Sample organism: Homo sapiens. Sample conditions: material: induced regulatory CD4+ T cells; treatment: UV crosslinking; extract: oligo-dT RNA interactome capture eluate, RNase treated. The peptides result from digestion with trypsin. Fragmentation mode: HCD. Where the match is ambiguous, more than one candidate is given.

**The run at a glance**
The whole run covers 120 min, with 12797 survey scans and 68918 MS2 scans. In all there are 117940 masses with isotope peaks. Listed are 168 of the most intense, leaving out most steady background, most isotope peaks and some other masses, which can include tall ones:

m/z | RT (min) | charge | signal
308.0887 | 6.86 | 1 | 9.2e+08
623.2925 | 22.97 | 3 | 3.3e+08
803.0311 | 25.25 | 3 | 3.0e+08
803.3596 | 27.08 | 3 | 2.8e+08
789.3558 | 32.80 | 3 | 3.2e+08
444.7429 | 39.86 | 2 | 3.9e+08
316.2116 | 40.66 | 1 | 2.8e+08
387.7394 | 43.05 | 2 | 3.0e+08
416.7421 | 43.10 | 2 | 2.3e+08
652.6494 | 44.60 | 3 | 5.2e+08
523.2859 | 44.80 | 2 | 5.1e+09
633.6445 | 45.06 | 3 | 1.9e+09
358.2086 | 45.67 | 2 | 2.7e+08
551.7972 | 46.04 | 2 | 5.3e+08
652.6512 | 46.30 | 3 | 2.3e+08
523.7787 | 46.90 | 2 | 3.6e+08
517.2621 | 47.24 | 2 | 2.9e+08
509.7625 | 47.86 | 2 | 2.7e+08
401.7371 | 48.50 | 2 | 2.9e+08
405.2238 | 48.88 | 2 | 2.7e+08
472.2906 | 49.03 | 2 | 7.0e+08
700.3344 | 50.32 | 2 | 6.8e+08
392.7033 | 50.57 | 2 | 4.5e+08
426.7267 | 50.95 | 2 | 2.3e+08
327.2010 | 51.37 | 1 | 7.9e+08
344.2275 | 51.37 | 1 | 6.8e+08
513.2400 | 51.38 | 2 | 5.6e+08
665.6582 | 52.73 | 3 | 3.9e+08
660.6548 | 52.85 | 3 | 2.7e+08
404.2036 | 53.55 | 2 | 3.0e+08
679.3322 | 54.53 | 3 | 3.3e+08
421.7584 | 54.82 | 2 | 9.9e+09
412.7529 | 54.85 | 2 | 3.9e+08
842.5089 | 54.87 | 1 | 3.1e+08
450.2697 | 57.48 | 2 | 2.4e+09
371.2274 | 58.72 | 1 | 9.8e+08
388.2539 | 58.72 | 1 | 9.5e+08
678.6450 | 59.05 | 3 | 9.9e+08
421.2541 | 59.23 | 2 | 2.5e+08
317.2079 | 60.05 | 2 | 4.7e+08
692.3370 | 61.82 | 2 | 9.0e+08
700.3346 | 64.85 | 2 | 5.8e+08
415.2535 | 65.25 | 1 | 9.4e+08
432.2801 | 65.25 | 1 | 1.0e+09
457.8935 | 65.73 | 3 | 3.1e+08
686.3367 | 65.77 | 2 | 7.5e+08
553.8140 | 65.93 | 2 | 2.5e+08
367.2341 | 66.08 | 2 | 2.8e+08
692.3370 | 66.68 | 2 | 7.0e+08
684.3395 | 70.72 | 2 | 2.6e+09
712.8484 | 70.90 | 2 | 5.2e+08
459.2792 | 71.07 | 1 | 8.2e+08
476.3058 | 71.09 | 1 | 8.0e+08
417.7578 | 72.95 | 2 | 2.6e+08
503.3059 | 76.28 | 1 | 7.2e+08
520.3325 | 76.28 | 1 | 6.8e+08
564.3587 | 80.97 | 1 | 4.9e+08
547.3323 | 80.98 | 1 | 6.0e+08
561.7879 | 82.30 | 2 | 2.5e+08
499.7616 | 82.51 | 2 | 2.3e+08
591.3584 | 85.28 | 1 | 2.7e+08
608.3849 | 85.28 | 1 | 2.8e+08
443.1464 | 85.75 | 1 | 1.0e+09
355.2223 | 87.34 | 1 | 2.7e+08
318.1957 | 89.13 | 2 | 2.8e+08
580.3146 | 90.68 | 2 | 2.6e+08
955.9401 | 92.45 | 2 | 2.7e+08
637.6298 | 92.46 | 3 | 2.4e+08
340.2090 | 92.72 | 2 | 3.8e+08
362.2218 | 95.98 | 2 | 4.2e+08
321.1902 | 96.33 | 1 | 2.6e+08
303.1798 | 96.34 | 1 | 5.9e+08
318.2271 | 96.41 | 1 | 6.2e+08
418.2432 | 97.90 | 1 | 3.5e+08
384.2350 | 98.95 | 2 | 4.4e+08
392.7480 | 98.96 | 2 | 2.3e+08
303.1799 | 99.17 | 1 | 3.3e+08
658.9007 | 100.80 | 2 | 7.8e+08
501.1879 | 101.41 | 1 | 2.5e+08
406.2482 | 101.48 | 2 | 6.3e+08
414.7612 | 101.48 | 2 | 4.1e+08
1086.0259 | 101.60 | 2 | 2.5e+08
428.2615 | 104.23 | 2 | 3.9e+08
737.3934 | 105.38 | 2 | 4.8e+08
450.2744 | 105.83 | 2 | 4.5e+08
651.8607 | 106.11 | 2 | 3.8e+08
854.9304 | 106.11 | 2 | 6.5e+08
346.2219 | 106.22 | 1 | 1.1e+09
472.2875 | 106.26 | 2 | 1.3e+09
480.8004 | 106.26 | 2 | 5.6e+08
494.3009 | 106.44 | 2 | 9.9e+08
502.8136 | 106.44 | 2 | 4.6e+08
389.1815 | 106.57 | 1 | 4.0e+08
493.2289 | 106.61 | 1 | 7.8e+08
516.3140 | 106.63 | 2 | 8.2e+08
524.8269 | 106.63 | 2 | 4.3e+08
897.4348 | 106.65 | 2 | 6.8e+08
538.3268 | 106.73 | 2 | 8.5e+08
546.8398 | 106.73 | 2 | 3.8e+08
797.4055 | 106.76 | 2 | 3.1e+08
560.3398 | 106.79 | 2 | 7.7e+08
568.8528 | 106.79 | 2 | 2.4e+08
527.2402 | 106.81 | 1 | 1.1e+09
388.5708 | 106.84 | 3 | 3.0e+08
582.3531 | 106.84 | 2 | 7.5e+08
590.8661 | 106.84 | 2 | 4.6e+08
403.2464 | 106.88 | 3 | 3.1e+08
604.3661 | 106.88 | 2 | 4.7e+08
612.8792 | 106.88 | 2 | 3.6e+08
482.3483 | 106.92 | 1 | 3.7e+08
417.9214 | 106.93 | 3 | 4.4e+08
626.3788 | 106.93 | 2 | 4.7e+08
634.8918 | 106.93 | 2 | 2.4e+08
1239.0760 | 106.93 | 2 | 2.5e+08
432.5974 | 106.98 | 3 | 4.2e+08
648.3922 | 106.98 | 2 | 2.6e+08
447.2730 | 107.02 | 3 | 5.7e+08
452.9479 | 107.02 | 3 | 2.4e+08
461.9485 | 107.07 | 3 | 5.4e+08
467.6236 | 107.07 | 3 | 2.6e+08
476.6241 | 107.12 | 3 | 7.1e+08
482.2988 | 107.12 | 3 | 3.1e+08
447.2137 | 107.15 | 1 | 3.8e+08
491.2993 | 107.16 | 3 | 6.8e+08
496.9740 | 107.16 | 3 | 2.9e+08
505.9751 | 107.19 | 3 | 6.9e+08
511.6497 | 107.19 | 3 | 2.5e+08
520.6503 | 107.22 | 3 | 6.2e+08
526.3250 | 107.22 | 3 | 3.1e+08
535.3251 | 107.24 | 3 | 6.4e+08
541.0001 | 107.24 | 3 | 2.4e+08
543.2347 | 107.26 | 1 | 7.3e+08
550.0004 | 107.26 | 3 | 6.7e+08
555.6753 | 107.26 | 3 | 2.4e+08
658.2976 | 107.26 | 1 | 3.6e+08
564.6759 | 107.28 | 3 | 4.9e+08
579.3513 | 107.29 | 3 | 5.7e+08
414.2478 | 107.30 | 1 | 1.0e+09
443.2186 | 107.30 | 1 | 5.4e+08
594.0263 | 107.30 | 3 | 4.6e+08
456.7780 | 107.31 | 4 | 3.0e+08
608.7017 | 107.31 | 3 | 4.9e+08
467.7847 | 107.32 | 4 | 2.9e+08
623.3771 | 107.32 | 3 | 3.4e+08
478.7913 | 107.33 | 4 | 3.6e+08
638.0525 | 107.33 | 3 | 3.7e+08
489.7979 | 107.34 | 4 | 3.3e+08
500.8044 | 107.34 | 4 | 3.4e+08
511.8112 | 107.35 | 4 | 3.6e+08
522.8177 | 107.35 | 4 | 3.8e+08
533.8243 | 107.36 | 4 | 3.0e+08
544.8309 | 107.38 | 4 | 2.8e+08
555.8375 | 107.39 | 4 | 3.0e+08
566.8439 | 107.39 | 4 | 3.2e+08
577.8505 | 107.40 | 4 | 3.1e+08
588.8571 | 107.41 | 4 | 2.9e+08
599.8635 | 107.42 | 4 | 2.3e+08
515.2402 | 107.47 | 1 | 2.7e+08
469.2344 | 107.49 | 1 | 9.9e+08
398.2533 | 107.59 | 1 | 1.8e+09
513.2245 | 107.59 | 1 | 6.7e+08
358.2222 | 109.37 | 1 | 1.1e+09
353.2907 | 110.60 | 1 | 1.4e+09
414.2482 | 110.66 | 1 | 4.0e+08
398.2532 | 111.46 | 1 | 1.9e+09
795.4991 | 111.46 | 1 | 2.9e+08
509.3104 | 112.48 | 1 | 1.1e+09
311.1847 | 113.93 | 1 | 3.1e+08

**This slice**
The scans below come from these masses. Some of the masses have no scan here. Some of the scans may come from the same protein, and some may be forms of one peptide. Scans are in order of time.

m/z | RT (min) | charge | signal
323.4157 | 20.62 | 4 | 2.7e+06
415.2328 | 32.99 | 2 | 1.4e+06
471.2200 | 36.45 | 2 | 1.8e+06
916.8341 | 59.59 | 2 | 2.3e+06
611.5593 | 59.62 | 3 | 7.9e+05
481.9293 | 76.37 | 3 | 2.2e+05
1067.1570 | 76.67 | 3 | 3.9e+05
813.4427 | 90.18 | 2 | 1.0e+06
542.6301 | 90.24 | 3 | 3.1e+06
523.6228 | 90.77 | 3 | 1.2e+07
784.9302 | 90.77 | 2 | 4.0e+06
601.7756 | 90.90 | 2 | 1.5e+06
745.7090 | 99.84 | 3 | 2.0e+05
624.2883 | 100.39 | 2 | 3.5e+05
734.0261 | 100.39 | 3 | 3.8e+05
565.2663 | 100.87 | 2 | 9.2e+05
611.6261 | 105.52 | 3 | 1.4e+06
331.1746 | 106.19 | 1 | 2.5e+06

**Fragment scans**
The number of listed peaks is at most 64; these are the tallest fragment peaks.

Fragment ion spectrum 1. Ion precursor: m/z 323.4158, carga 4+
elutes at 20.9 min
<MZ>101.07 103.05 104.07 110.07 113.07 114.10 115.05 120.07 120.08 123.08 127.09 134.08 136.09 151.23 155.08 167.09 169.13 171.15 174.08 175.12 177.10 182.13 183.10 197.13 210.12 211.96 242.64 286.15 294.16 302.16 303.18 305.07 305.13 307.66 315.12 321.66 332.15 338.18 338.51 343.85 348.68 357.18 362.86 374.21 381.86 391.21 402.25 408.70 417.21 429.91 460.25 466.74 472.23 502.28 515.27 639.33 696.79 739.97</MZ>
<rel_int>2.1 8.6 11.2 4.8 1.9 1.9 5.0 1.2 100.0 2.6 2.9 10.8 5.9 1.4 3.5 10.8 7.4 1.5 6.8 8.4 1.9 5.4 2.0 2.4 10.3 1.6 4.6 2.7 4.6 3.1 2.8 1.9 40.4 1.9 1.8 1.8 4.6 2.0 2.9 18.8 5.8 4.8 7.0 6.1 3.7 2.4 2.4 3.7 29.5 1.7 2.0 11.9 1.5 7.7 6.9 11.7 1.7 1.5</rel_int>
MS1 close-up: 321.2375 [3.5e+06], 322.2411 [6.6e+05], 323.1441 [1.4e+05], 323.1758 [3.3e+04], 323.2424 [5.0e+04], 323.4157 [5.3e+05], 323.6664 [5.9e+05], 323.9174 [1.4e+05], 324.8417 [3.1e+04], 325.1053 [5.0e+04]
Assigned peaks:
175.12 y1 +R
303.18 y2 +Q
374.21 y3 +A
502.28 y4 +Q
639.33 y5 +H
417.21 y6^2+ +H(+57.02)
466.74 y7^2+ +V
515.27 y8^2+ +P
343.85 y8^3+
362.86 y9^3+ +G
381.86 y10^3+ +G
286.15 y2-NH3
408.70 y6-NH3^2+
177.10 a2
115.05 internal GG
127.09 internal GP-CO
155.08 internal GP
169.13 internal PV-CO
197.13 internal PV
294.16 internal VH(+57.02)
332.15 internal H(+57.02)H
391.21 internal PVH(+57.02)
101.07 Q immonium
110.07 H immonium
120.08 F immonium
Assignment: FGGPVH(+57.02)HQAQR
Confidence: low, 45%
Not ruled out: FGGPVHH(+57.02)QAQR (very low, 30%)
Localization is not certain.
Protein: ELAV-like protein 1 (ELAVL1, Q15717), if the peptide is right

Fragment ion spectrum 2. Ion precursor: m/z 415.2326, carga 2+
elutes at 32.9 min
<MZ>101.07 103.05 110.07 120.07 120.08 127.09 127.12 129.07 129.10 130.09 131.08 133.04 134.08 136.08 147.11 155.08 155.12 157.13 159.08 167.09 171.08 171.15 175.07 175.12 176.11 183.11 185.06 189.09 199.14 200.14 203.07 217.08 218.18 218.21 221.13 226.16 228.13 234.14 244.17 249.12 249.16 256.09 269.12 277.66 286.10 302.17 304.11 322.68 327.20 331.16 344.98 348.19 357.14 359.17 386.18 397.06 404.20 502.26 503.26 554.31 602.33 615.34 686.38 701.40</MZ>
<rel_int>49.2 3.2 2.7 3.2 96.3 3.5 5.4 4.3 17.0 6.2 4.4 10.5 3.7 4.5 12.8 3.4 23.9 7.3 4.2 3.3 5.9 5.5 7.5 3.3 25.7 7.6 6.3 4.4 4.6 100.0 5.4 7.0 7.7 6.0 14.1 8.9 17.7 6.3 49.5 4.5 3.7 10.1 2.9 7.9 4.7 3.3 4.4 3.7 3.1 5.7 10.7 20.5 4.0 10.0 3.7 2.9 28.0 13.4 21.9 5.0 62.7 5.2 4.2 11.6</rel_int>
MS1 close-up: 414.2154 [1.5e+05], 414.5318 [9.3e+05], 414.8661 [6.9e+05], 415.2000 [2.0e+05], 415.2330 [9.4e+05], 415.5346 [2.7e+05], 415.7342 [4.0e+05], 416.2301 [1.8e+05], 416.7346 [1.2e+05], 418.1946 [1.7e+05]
Assigned peaks:
147.11 y1 +K
244.17 y2 +P
404.20 y3 +C(+57.02)
503.26 y4 +V
602.33 y5 +V
701.40 y6 +V
129.07 b1 +(+57.02)-A
228.13 b2 +V
327.20 b3 +V
129.10 y1-H2O
130.09 y1-NH3
226.16 y2-H2O
386.18 y3-H2O
101.07 a1
200.14 a2
171.15 internal VV-CO
199.14 internal VV
359.17 internal VVC(+57.02)
133.04 C(cam) immonium
Assignment: (+57.02)-AVVVC(+57.02)PK
Confidence: fairly high, 85%
Protein: Heterogeneous nuclear ribonucleoprotein U (HNRNPU, Q00839)

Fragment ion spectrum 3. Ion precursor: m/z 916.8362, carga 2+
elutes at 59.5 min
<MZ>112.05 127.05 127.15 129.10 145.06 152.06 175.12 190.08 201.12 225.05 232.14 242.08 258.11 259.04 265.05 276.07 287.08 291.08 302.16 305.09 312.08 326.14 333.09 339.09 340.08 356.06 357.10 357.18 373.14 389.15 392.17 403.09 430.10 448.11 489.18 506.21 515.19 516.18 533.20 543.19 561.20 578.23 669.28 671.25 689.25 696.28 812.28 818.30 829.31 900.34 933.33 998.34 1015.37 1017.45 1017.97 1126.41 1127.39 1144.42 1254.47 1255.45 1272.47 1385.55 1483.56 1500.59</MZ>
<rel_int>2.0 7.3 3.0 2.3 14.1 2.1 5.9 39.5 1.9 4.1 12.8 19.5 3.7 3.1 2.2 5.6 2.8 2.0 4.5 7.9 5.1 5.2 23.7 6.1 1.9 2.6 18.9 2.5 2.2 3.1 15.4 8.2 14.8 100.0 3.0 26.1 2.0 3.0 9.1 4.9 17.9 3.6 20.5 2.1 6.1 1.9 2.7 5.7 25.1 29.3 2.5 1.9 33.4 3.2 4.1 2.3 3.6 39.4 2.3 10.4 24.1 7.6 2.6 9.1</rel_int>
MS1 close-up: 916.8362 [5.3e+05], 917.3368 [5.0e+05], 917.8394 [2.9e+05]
Assigned peaks:
175.12 y1 +R
232.14 y2 +G
392.17 y3 +C(+57.02)
506.21 y4 +N
669.28 y5 +Y
829.31 y6 +C(+57.02)
900.34 y7 +A
1015.37 y8 +D
1144.42 y9 +E
1272.47 y10 +Q
1385.55 y11 +L
1500.59 y12 +D
333.09 b2 +(+57.02)-DC(+57.02)
448.11 b3 +D
561.20 b4 +L
689.25 b5 +Q
818.30 b6 +E
933.33 b7 +D
489.18 y4-NH3
812.28 y6-NH3
998.34 y8-NH3
1126.41 y9-H2O
1127.39 y9-NH3
1254.47 y10-H2O
1255.45 y10-NH3
1483.56 y12-NH3
430.10 b3-H2O
543.19 b4-H2O
671.25 b5-H2O
145.06 a1
305.09 a2
533.20 a4
258.11 internal QE
276.07 internal C(+57.02)D
357.18 internal DLQ
373.14 internal QED
389.15 internal C(+57.02)DL
Assignment: (+57.02)-DC(+57.02)DLQEDAC(+57.02)YNC(+57.02)GR
Confidence: low, 55%
Not ruled out: D(+57.02)C(+57.02)DLQEDAC(+57.02)YNC(+57.02)GR (very low, 30%)
Localization is not certain.
Protein: CCHC-type zinc finger nucleic acid binding protein (CNBP, P62633)

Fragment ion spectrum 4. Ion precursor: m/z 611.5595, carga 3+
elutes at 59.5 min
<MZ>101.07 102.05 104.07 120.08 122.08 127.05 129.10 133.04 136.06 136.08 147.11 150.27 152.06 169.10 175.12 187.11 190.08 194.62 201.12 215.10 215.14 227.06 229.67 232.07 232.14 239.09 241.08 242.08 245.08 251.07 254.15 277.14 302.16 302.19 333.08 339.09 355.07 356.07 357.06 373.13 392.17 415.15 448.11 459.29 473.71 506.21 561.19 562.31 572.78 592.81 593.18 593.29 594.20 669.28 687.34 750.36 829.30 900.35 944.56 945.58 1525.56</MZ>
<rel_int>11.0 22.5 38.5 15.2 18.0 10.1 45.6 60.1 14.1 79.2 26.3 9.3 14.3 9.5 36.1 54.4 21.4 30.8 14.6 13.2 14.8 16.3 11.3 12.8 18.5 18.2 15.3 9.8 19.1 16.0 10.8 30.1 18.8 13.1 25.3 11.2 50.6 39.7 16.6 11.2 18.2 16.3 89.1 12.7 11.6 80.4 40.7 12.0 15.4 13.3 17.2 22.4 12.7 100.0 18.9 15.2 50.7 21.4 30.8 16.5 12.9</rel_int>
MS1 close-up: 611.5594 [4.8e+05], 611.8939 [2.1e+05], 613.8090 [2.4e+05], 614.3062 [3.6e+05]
Assigned peaks:
175.12 y1 +R
232.14 y2 +G
392.17 y3 +C(+57.02)
506.21 y4 +N
669.28 y5 +Y
829.30 y6 +C(+57.02)
415.15 y6^2+
900.35 y7 +A
333.08 b2 +(+57.02)-DC(+57.02)
448.11 b3 +D
561.19 b4 +L
373.13 internal QED
101.07 Q immonium
102.05 E immonium
133.04 C(cam) immonium
136.08 Y immonium
Assignment: (+57.02)-DC(+57.02)DLQEDAC(+57.02)YNC(+57.02)GR
Confidence: fairly high, 85%
Protein: CCHC-type zinc finger nucleic acid binding protein (CNBP, P62633)

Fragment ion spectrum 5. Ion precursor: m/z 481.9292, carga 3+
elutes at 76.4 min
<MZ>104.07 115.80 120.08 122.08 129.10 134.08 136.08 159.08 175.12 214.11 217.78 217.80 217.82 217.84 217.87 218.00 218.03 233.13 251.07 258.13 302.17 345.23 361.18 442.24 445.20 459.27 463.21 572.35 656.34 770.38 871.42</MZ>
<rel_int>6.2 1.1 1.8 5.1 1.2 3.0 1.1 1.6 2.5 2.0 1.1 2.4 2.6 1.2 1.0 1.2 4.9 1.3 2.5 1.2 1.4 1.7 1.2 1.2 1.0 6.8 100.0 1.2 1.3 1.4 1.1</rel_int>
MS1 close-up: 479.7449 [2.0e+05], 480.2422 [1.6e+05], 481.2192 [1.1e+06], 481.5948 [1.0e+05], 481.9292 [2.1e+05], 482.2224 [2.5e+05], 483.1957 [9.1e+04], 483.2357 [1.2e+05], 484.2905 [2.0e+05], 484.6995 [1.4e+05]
Assigned peaks:
175.12 y1 +R
345.23 y3 +GL
459.27 y4 +N
572.35 y5 +L
656.34 b6
770.38 b7 +N
871.42 b8 +T
442.24 y4-NH3
159.08 a2
Assignment: DAERAINTLNGLR selected as M+1
Confidence: fairly high, 90%
Protein: ELAV-like protein 1 (ELAVL1, Q15717)

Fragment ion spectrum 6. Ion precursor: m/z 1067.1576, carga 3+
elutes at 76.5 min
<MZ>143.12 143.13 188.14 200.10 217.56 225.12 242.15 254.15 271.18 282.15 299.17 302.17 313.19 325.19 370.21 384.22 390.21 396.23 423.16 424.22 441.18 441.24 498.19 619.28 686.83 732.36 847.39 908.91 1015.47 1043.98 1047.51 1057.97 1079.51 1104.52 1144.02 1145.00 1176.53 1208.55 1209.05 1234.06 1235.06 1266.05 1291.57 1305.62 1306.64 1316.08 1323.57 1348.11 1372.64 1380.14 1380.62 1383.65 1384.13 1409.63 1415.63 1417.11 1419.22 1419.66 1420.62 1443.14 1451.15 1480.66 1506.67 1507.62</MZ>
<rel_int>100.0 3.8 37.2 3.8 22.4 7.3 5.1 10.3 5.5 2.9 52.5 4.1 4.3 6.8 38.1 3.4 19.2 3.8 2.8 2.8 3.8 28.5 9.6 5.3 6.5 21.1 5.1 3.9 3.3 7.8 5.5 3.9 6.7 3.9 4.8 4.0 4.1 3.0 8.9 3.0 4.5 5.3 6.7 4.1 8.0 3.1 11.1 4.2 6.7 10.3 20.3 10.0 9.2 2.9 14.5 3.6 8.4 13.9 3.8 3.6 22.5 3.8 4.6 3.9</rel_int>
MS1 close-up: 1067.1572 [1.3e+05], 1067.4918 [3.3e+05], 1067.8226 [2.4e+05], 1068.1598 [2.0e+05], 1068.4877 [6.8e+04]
Assigned peaks:
390.21 y4
619.28 y7 +GGD
732.36 y8 +L
847.39 y9 +D
1047.51 y11 +SL
1104.52 y12 +G
1372.64 y15 +PGN
686.83 y15^2+
908.91 y19^2+
1015.47 y21^2+ +GR
1043.98 y22^2+ +G
1079.51 y23^2+ +A
1144.02 y24^2+ +E
1208.55 y25^2+ +E
1266.05 y26^2+ +D
1323.57 y27^2+ +D
1415.63 y29^2+ +AL
1451.15 y30^2+ +A
299.17 b2 +(+57.02)-LQ
370.21 b3 +A
441.24 b4 +A
1383.65 b13
1348.11 b27^2+
1234.06 y26-CH4SO^2+
1291.57 y27-CH4SO^2+
1506.67 y31-NH3^2+
282.15 b2-NH3
424.22 b4-NH3
143.12 a1
271.18 a2
200.10 internal QA
384.22 internal QAAL
Assignment: (+57.02)-LQAALDDEEAGGRPAM(+15.99)EPGNGSLDLGGDSAGR
Confidence: medium, 70%
Protein: Heterogeneous nuclear ribonucleoprotein U (HNRNPU, Q00839), if the peptide is right

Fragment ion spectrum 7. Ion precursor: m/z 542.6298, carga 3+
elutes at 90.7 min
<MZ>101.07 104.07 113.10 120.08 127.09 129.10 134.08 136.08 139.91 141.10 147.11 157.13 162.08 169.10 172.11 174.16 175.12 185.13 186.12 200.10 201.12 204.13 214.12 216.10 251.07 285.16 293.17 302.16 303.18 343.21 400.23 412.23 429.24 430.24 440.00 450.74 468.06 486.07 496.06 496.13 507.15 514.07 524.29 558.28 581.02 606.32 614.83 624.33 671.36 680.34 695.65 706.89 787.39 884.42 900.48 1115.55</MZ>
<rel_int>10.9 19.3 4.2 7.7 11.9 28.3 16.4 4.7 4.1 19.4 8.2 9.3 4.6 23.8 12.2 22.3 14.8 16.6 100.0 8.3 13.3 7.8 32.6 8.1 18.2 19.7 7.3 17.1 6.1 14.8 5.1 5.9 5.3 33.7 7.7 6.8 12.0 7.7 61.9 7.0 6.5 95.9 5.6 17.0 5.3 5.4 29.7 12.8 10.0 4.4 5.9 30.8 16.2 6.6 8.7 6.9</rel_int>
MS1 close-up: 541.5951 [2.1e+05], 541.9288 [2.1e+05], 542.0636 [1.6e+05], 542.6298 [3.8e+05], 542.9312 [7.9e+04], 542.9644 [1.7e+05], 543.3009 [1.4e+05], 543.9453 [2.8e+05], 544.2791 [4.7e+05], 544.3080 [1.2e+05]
Assigned peaks:
175.12 y1 +R
343.21 y3 +PA
172.11 y3^2+
430.24 y4 +S
624.33 y5 +H(+57.02)
787.39 y6 +Y
900.48 y7 +L
450.74 y7^2+
1115.55 y9 +SQ
558.28 y9^2+
614.83 y10^2+ +L
671.36 y11^2+ +L
706.89 y12^2+ +A
214.12 b2 +NV
285.16 b3 +A
412.23 y4-H2O
606.32 y5-H2O
186.12 a2
141.10 internal PA-CO
157.13 internal AL-CO
169.10 internal PA
185.13 internal AL
201.12 internal LS
216.10 internal SQ
101.07 Q immonium
136.08 Y immonium
Assignment: NVALLSQLYH(+57.02)SPAR
Confidence: fairly high, 90%
Protein: ELAV-like protein 1 (ELAVL1, Q15717)

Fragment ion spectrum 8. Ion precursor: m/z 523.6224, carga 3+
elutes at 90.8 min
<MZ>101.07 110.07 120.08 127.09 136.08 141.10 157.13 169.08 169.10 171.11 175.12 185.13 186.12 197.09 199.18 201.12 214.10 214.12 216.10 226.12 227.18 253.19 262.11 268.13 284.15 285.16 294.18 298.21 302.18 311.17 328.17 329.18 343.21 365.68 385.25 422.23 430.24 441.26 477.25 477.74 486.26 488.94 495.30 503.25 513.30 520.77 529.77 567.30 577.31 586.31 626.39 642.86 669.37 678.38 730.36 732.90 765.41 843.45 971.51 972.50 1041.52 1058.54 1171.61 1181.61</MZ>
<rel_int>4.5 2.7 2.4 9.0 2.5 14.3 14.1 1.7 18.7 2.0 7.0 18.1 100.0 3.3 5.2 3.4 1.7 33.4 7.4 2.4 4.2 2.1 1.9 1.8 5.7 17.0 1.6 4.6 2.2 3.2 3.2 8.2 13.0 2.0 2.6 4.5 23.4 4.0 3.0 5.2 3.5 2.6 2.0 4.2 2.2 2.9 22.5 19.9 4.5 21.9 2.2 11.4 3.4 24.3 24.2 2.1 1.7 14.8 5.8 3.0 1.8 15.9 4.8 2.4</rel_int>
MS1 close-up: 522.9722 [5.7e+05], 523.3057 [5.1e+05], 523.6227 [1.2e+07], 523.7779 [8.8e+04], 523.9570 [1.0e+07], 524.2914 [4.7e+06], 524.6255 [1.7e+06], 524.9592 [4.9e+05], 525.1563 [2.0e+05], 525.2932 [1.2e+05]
Relative to scan 7, this peptide measures about 57.02 Da lighter. The peaks in common include scan 7's b2, b3, y1, y3 and y4. Shifted by that mass, divided by the ion's charge: that scan's y5 to 567.30, y6 to 730.36, y7 to 843.45, y7^2+ to 422.23, y9 to 1058.54.
Assigned peaks:
175.12 y1 +R
343.21 y3 +PA
430.24 y4 +S
567.30 y5 +H
284.15 y5^2+
730.36 y6 +Y
365.68 y6^2+
843.45 y7 +L
422.23 y7^2+
971.51 y8 +Q
486.26 y8^2+
1058.54 y9 +S
529.77 y9^2+
1171.61 y10 +L
586.31 y10^2+
642.86 y11^2+ +L
678.38 y12^2+ +A
214.12 b2 +NV
285.16 b3 +A
477.25 y8-H2O^2+
477.74 y8-NH3^2+
520.77 y9-H2O^2+
577.31 y10-H2O^2+
669.37 y12-H2O^2+
197.09 b2-NH3
268.13 b3-NH3
186.12 a2
141.10 internal PA-CO
157.13 internal AL-CO
169.10 internal PA
171.11 internal VA
185.13 internal AL
199.18 internal LL-CO
201.12 internal LS
216.10 internal SQ
227.18 internal LL
298.21 internal ALL
311.17 internal LSQ-H2O
329.18 internal LSQ
385.25 internal ALLS
101.07 Q immonium
110.07 H immonium
136.08 Y immonium
Assignment: NVALLSQLYHSPAR
Confidence: high, 99%
Protein: ELAV-like protein 1 (ELAVL1, Q15717)

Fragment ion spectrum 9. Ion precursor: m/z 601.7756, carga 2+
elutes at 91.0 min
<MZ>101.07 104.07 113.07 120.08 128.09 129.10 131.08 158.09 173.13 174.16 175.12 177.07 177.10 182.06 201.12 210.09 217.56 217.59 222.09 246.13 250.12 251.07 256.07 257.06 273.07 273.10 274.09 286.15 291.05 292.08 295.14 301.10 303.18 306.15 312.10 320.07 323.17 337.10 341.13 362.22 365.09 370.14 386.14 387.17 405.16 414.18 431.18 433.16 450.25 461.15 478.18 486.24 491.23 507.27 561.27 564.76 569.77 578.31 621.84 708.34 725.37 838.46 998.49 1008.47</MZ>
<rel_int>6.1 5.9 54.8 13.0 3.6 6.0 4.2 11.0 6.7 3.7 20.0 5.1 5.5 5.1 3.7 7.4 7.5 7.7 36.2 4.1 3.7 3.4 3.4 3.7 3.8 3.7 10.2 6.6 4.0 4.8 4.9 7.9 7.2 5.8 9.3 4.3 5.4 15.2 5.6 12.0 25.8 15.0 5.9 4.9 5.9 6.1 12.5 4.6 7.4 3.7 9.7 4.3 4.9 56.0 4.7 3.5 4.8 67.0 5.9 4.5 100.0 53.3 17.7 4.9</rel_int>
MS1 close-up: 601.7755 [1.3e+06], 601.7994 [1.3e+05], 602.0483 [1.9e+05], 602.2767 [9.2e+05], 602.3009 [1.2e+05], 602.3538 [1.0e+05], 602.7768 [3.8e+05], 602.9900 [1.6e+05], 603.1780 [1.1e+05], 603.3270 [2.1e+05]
Assigned peaks:
175.12 y1 +R
303.18 y2 +Q
450.25 y3 +F
507.27 y4 +G
578.31 y5 +A
725.37 y6 +F
838.46 y7 +L
998.49 y8 +C(+57.02)
365.09 b2 +(+57.02)-M(+15.99)C(+57.02)
478.18 b3 +L
158.09 y1-NH3
286.15 y2-NH3
708.34 y6-NH3
491.23 y8-NH3^2+
301.10 b2-CH4SO
414.18 b3-CH4SO
177.07 a1
337.10 a2
569.77 precursor-CH4SO^2+
101.07 Q immonium
120.08 F immonium
Assignment: (+57.02)-M(+15.99)C(+57.02)LFAGFQR
Confidence: fairly high, 90%
Protein: Heterogeneous nuclear ribonucleoprotein U (HNRNPU, Q00839)

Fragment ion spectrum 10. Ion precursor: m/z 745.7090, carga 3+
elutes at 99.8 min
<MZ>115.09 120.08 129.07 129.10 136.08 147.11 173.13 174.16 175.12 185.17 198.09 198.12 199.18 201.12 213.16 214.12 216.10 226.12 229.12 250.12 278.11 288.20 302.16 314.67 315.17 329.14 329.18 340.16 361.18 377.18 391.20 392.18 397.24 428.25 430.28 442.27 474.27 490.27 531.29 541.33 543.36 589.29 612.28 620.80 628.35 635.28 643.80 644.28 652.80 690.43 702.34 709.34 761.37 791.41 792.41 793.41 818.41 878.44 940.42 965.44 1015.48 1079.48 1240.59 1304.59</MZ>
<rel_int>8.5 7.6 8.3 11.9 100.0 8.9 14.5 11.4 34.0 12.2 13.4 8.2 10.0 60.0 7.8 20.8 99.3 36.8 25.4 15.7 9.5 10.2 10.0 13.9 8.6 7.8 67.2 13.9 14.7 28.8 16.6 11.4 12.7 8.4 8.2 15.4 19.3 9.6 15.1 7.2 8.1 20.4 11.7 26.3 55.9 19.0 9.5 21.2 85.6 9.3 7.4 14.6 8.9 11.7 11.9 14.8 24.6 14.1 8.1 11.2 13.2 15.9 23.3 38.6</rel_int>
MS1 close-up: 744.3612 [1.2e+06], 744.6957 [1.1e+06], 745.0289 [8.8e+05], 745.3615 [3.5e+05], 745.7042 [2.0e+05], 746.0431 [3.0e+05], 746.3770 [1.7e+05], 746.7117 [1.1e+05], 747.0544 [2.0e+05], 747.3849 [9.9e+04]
Assigned peaks:
175.12 y1 +R
288.20 y2 +L
474.27 y3 +E(+57.02)
589.29 y4 +D
818.41 y6 +TQ
965.44 y7 +M(+15.99)
1079.48 y8 +N
1304.59 y10 +PQ
652.80 y10^2+
709.34 y11^2+ +L
216.10 b2 +TN
329.18 b3 +L
442.27 b4 +I
541.33 b5 +V
1015.48 y8-CH4SO
1240.59 y10-CH4SO
620.80 y10-CH4SO^2+
643.80 y10-H2O^2+
644.28 y10-NH3^2+
198.09 b2-H2O
185.17 internal IV-CO
198.12 internal PQ-CO
213.16 internal IV
214.12 internal VN
226.12 internal PQ
250.12 internal NY-CO
278.11 internal NY
340.16 internal PQN
377.18 internal VNY
391.20 internal NYL
490.27 internal IVNY
136.08 Y immonium
Assignment: TNLIVNYLPQNM(+15.99)TQDE(+57.02)LR
Confidence: medium, 75%
Protein: ELAV-like protein 1 (ELAVL1, Q15717), if the peptide is right

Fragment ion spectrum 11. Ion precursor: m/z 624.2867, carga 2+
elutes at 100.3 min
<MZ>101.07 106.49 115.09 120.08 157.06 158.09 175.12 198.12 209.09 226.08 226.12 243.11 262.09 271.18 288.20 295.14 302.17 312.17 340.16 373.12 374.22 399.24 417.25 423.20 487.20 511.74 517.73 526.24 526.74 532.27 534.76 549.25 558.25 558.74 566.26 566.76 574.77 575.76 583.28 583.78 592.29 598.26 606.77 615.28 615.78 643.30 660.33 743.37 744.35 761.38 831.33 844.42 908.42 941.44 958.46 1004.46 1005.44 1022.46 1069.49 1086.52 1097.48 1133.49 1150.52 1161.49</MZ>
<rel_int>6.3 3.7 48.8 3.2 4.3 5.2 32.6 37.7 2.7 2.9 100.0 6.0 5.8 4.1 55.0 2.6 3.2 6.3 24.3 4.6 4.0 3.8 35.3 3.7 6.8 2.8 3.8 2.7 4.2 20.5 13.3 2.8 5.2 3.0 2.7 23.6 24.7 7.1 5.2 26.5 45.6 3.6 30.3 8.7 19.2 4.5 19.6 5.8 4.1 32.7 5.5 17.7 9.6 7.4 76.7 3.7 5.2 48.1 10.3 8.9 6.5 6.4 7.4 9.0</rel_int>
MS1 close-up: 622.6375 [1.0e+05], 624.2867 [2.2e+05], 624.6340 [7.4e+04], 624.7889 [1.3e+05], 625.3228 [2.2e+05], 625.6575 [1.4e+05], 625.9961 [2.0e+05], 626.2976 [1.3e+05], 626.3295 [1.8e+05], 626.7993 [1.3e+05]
Assigned peaks:
175.12 y1 +R
288.20 y2 +L
417.25 y3 +E
532.27 y4 +D
660.33 y5 +Q
761.38 y6 +T
908.42 y7 +M(+15.99)
1022.46 y8 +N
511.74 y8^2+
1150.52 y9 +Q
575.76 y9^2+
226.12 b2 +PQ
340.16 b3 +N
487.20 b4 +M(+15.99)
831.33 b7 +TQD
158.09 y1-NH3
271.18 y2-NH3
399.24 y3-H2O
643.30 y5-NH3
743.37 y6-H2O
744.35 y6-NH3
844.42 y7-CH4SO
958.46 y8-CH4SO
1004.46 y8-H2O
1005.44 y8-NH3
1086.52 y9-CH4SO
1133.49 y9-NH3
566.76 y9-H2O^2+
209.09 b2-NH3
423.20 b4-CH4SO
198.12 a2
312.17 a3
592.29 precursor-CH4SO^2+
615.28 precursor-H2O^2+
615.78 precursor-NH3^2+
243.11 internal QN
262.09 internal NM(+15.99)
101.07 Q immonium
Assignment: PQNM(+15.99)TQDELR
Confidence: high, 99%
Protein: ELAV-like protein 1 (ELAVL1, Q15717)

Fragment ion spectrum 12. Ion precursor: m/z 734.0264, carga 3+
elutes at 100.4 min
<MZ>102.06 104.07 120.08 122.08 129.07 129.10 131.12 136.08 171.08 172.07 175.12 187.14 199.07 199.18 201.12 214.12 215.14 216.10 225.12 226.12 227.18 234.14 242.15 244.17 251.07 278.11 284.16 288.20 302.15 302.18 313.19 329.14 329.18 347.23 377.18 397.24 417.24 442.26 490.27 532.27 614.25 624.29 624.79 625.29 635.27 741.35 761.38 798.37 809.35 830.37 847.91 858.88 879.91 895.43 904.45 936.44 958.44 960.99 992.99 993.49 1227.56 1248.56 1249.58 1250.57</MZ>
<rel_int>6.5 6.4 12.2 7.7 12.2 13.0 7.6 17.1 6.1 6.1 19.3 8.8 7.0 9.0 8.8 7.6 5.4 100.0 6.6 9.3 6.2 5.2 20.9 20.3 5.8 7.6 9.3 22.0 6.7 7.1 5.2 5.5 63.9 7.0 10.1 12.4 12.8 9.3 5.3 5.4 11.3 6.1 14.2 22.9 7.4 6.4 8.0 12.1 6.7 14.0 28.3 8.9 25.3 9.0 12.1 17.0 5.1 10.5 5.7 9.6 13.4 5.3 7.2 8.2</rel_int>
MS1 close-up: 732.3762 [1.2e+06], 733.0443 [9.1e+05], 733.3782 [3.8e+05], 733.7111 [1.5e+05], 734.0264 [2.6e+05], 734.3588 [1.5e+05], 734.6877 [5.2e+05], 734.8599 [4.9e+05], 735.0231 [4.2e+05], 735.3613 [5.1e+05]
Assigned peaks: none made
Assignment: unassigned

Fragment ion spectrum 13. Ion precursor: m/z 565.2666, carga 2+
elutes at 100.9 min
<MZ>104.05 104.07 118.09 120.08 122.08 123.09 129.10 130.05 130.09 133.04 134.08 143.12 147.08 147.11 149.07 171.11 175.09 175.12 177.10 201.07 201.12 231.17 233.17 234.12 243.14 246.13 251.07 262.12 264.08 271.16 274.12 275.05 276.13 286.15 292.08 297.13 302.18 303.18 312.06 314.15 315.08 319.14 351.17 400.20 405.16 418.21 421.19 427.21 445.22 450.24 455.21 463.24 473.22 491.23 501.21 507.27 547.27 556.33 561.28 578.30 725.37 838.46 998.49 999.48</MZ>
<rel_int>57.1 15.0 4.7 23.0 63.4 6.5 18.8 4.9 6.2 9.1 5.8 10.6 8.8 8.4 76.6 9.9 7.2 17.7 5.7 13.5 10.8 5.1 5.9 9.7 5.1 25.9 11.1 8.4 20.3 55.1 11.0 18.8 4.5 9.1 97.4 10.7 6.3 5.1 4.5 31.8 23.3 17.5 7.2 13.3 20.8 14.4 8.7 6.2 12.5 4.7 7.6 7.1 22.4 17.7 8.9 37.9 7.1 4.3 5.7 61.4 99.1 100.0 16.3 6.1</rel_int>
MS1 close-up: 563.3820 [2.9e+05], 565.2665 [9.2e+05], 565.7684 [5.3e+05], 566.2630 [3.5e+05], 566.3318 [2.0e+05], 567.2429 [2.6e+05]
Against scan 9, this peptide measures about 73.02 Da lighter. The peaks in common include that scan's y1, y2, y3, y4, y5, y6, y7 and y8. Moved by the same mass: that scan's b2 to 292.08, b3 to 405.16.
Assigned peaks:
175.12 y1 +R
303.18 y2 +Q
450.24 y3 +F
507.27 y4 +G
578.30 y5 +A
725.37 y6 +F
838.46 y7 +L
998.49 y8 +C(+57.02)
292.08 b2 +MC(+57.02)
405.16 b3 +L
286.15 y2-NH3
561.28 y5-NH3
491.23 y8-NH3^2+
264.08 a2
246.13 internal C(+57.02)L-CO
274.12 internal C(+57.02)L
276.13 internal FQ
421.19 internal C(+57.02)LF
104.05 M immonium
120.08 F immonium
133.04 C(cam) immonium
Assignment: MC(+57.02)LFAGFQR
Confidence: high, 99%
Protein: Heterogeneous nuclear ribonucleoprotein U (HNRNPU, Q00839)

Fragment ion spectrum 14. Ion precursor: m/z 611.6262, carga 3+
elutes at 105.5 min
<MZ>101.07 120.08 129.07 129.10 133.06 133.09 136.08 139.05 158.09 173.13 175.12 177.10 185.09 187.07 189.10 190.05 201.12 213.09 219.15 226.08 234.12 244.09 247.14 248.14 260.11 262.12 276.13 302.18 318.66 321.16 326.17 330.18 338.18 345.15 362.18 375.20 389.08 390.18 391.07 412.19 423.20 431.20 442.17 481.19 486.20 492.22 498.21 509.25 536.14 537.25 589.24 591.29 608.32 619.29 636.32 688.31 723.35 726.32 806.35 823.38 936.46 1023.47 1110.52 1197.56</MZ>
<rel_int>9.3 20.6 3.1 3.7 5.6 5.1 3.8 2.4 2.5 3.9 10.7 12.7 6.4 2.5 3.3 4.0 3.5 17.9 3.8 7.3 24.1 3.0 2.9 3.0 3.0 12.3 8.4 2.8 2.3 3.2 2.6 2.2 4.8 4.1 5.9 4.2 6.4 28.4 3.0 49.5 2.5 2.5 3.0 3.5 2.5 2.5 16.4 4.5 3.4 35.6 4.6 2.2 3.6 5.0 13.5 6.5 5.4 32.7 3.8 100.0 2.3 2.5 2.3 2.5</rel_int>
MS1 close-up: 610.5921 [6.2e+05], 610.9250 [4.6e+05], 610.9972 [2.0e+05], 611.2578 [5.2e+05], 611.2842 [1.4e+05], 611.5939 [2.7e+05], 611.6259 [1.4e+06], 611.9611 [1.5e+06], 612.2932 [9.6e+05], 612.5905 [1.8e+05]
Assigned peaks:
175.12 y1 +R
338.18 y2 +Y
498.21 y3 +C(+57.02)
726.32 y5 +DI
823.38 y6 +P
412.19 y6^2+
936.46 y7 +L
1110.52 y9 +SS
1197.56 y10 +S
262.12 b2 +(+57.02)-GF
390.18 b3 +Q
537.25 b4 +F
636.32 b5 +V
723.35 b6 +S
158.09 y1-NH3
321.16 y2-NH3
481.19 y3-NH3
806.35 y6-NH3
619.29 b5-NH3
234.12 a2
608.32 a5
173.13 internal SL-CO
185.09 internal PD-CO
201.12 internal SL
213.09 internal PD
219.15 internal FV-CO
247.14 internal FV
248.14 internal FQ-CO
276.13 internal FQ
326.17 internal LPD
375.20 internal QFV
423.20 internal FQF
486.20 internal PDIC(+57.02)
101.07 Q immonium
120.08 F immonium
136.08 Y immonium
Assignment: (+57.02)-GFQFVSSSLPDIC(+57.02)YR
Confidence: medium, 75%
Protein: CCHC-type zinc finger nucleic acid binding protein (CNBP, P62633), if the peptide is right

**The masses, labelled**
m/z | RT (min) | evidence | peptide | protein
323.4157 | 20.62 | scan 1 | FGGPVH(+57.02)HQAQR (only a guess) | ELAVL1, if the peptide is right
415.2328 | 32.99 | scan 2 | (+57.02)-AVVVC(+57.02)PK | HNRNPU
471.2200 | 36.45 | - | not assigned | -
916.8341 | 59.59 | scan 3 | (+57.02)-DC(+57.02)DLQEDAC(+57.02)YNC(+57.02)GR (site uncertain) | CNBP
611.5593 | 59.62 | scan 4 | (+57.02)-DC(+57.02)DLQEDAC(+57.02)YNC(+57.02)GR | CNBP
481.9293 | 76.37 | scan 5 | DAERAINTLNGLR selected as M+1 | ELAVL1
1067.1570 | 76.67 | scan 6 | (+57.02)-LQAALDDEEAGGRPAM(+15.99)EPGNGSLDLGGDSAGR (uncertain) | HNRNPU, if the peptide is right
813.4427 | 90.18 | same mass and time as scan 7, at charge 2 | NVALLSQLYH(+57.02)SPAR | ELAVL1
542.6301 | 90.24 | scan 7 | NVALLSQLYH(+57.02)SPAR | ELAVL1
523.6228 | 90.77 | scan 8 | NVALLSQLYHSPAR | ELAVL1
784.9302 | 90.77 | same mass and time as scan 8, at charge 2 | NVALLSQLYHSPAR | ELAVL1
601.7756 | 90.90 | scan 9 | (+57.02)-M(+15.99)C(+57.02)LFAGFQR | HNRNPU
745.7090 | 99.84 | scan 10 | TNLIVNYLPQNM(+15.99)TQDE(+57.02)LR (uncertain) | ELAVL1, if the peptide is right
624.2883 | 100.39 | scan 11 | PQNM(+15.99)TQDELR | ELAVL1
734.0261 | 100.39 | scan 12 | not assigned | -
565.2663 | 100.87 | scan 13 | MC(+57.02)LFAGFQR | HNRNPU
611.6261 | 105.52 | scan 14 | (+57.02)-GFQFVSSSLPDIC(+57.02)YR (uncertain) | CNBP, if the peptide is right
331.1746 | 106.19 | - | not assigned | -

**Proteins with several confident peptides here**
- Scans 2, 9 and 13: 2 peptides of Heterogeneous nuclear ribonucleoprotein U (HNRNPU, Q00839). These scans cover residues 593-601 and 603-609 of its 825 residues. Scan 6 may belong here too.
- Scans 5, 7, 8 and 11: 3 peptides of ELAV-like protein 1 (ELAVL1, Q15717). These scans cover residues 28-37, 73-85 and 192-205 of its 326 residues. Scans 1 and 10 may belong here too.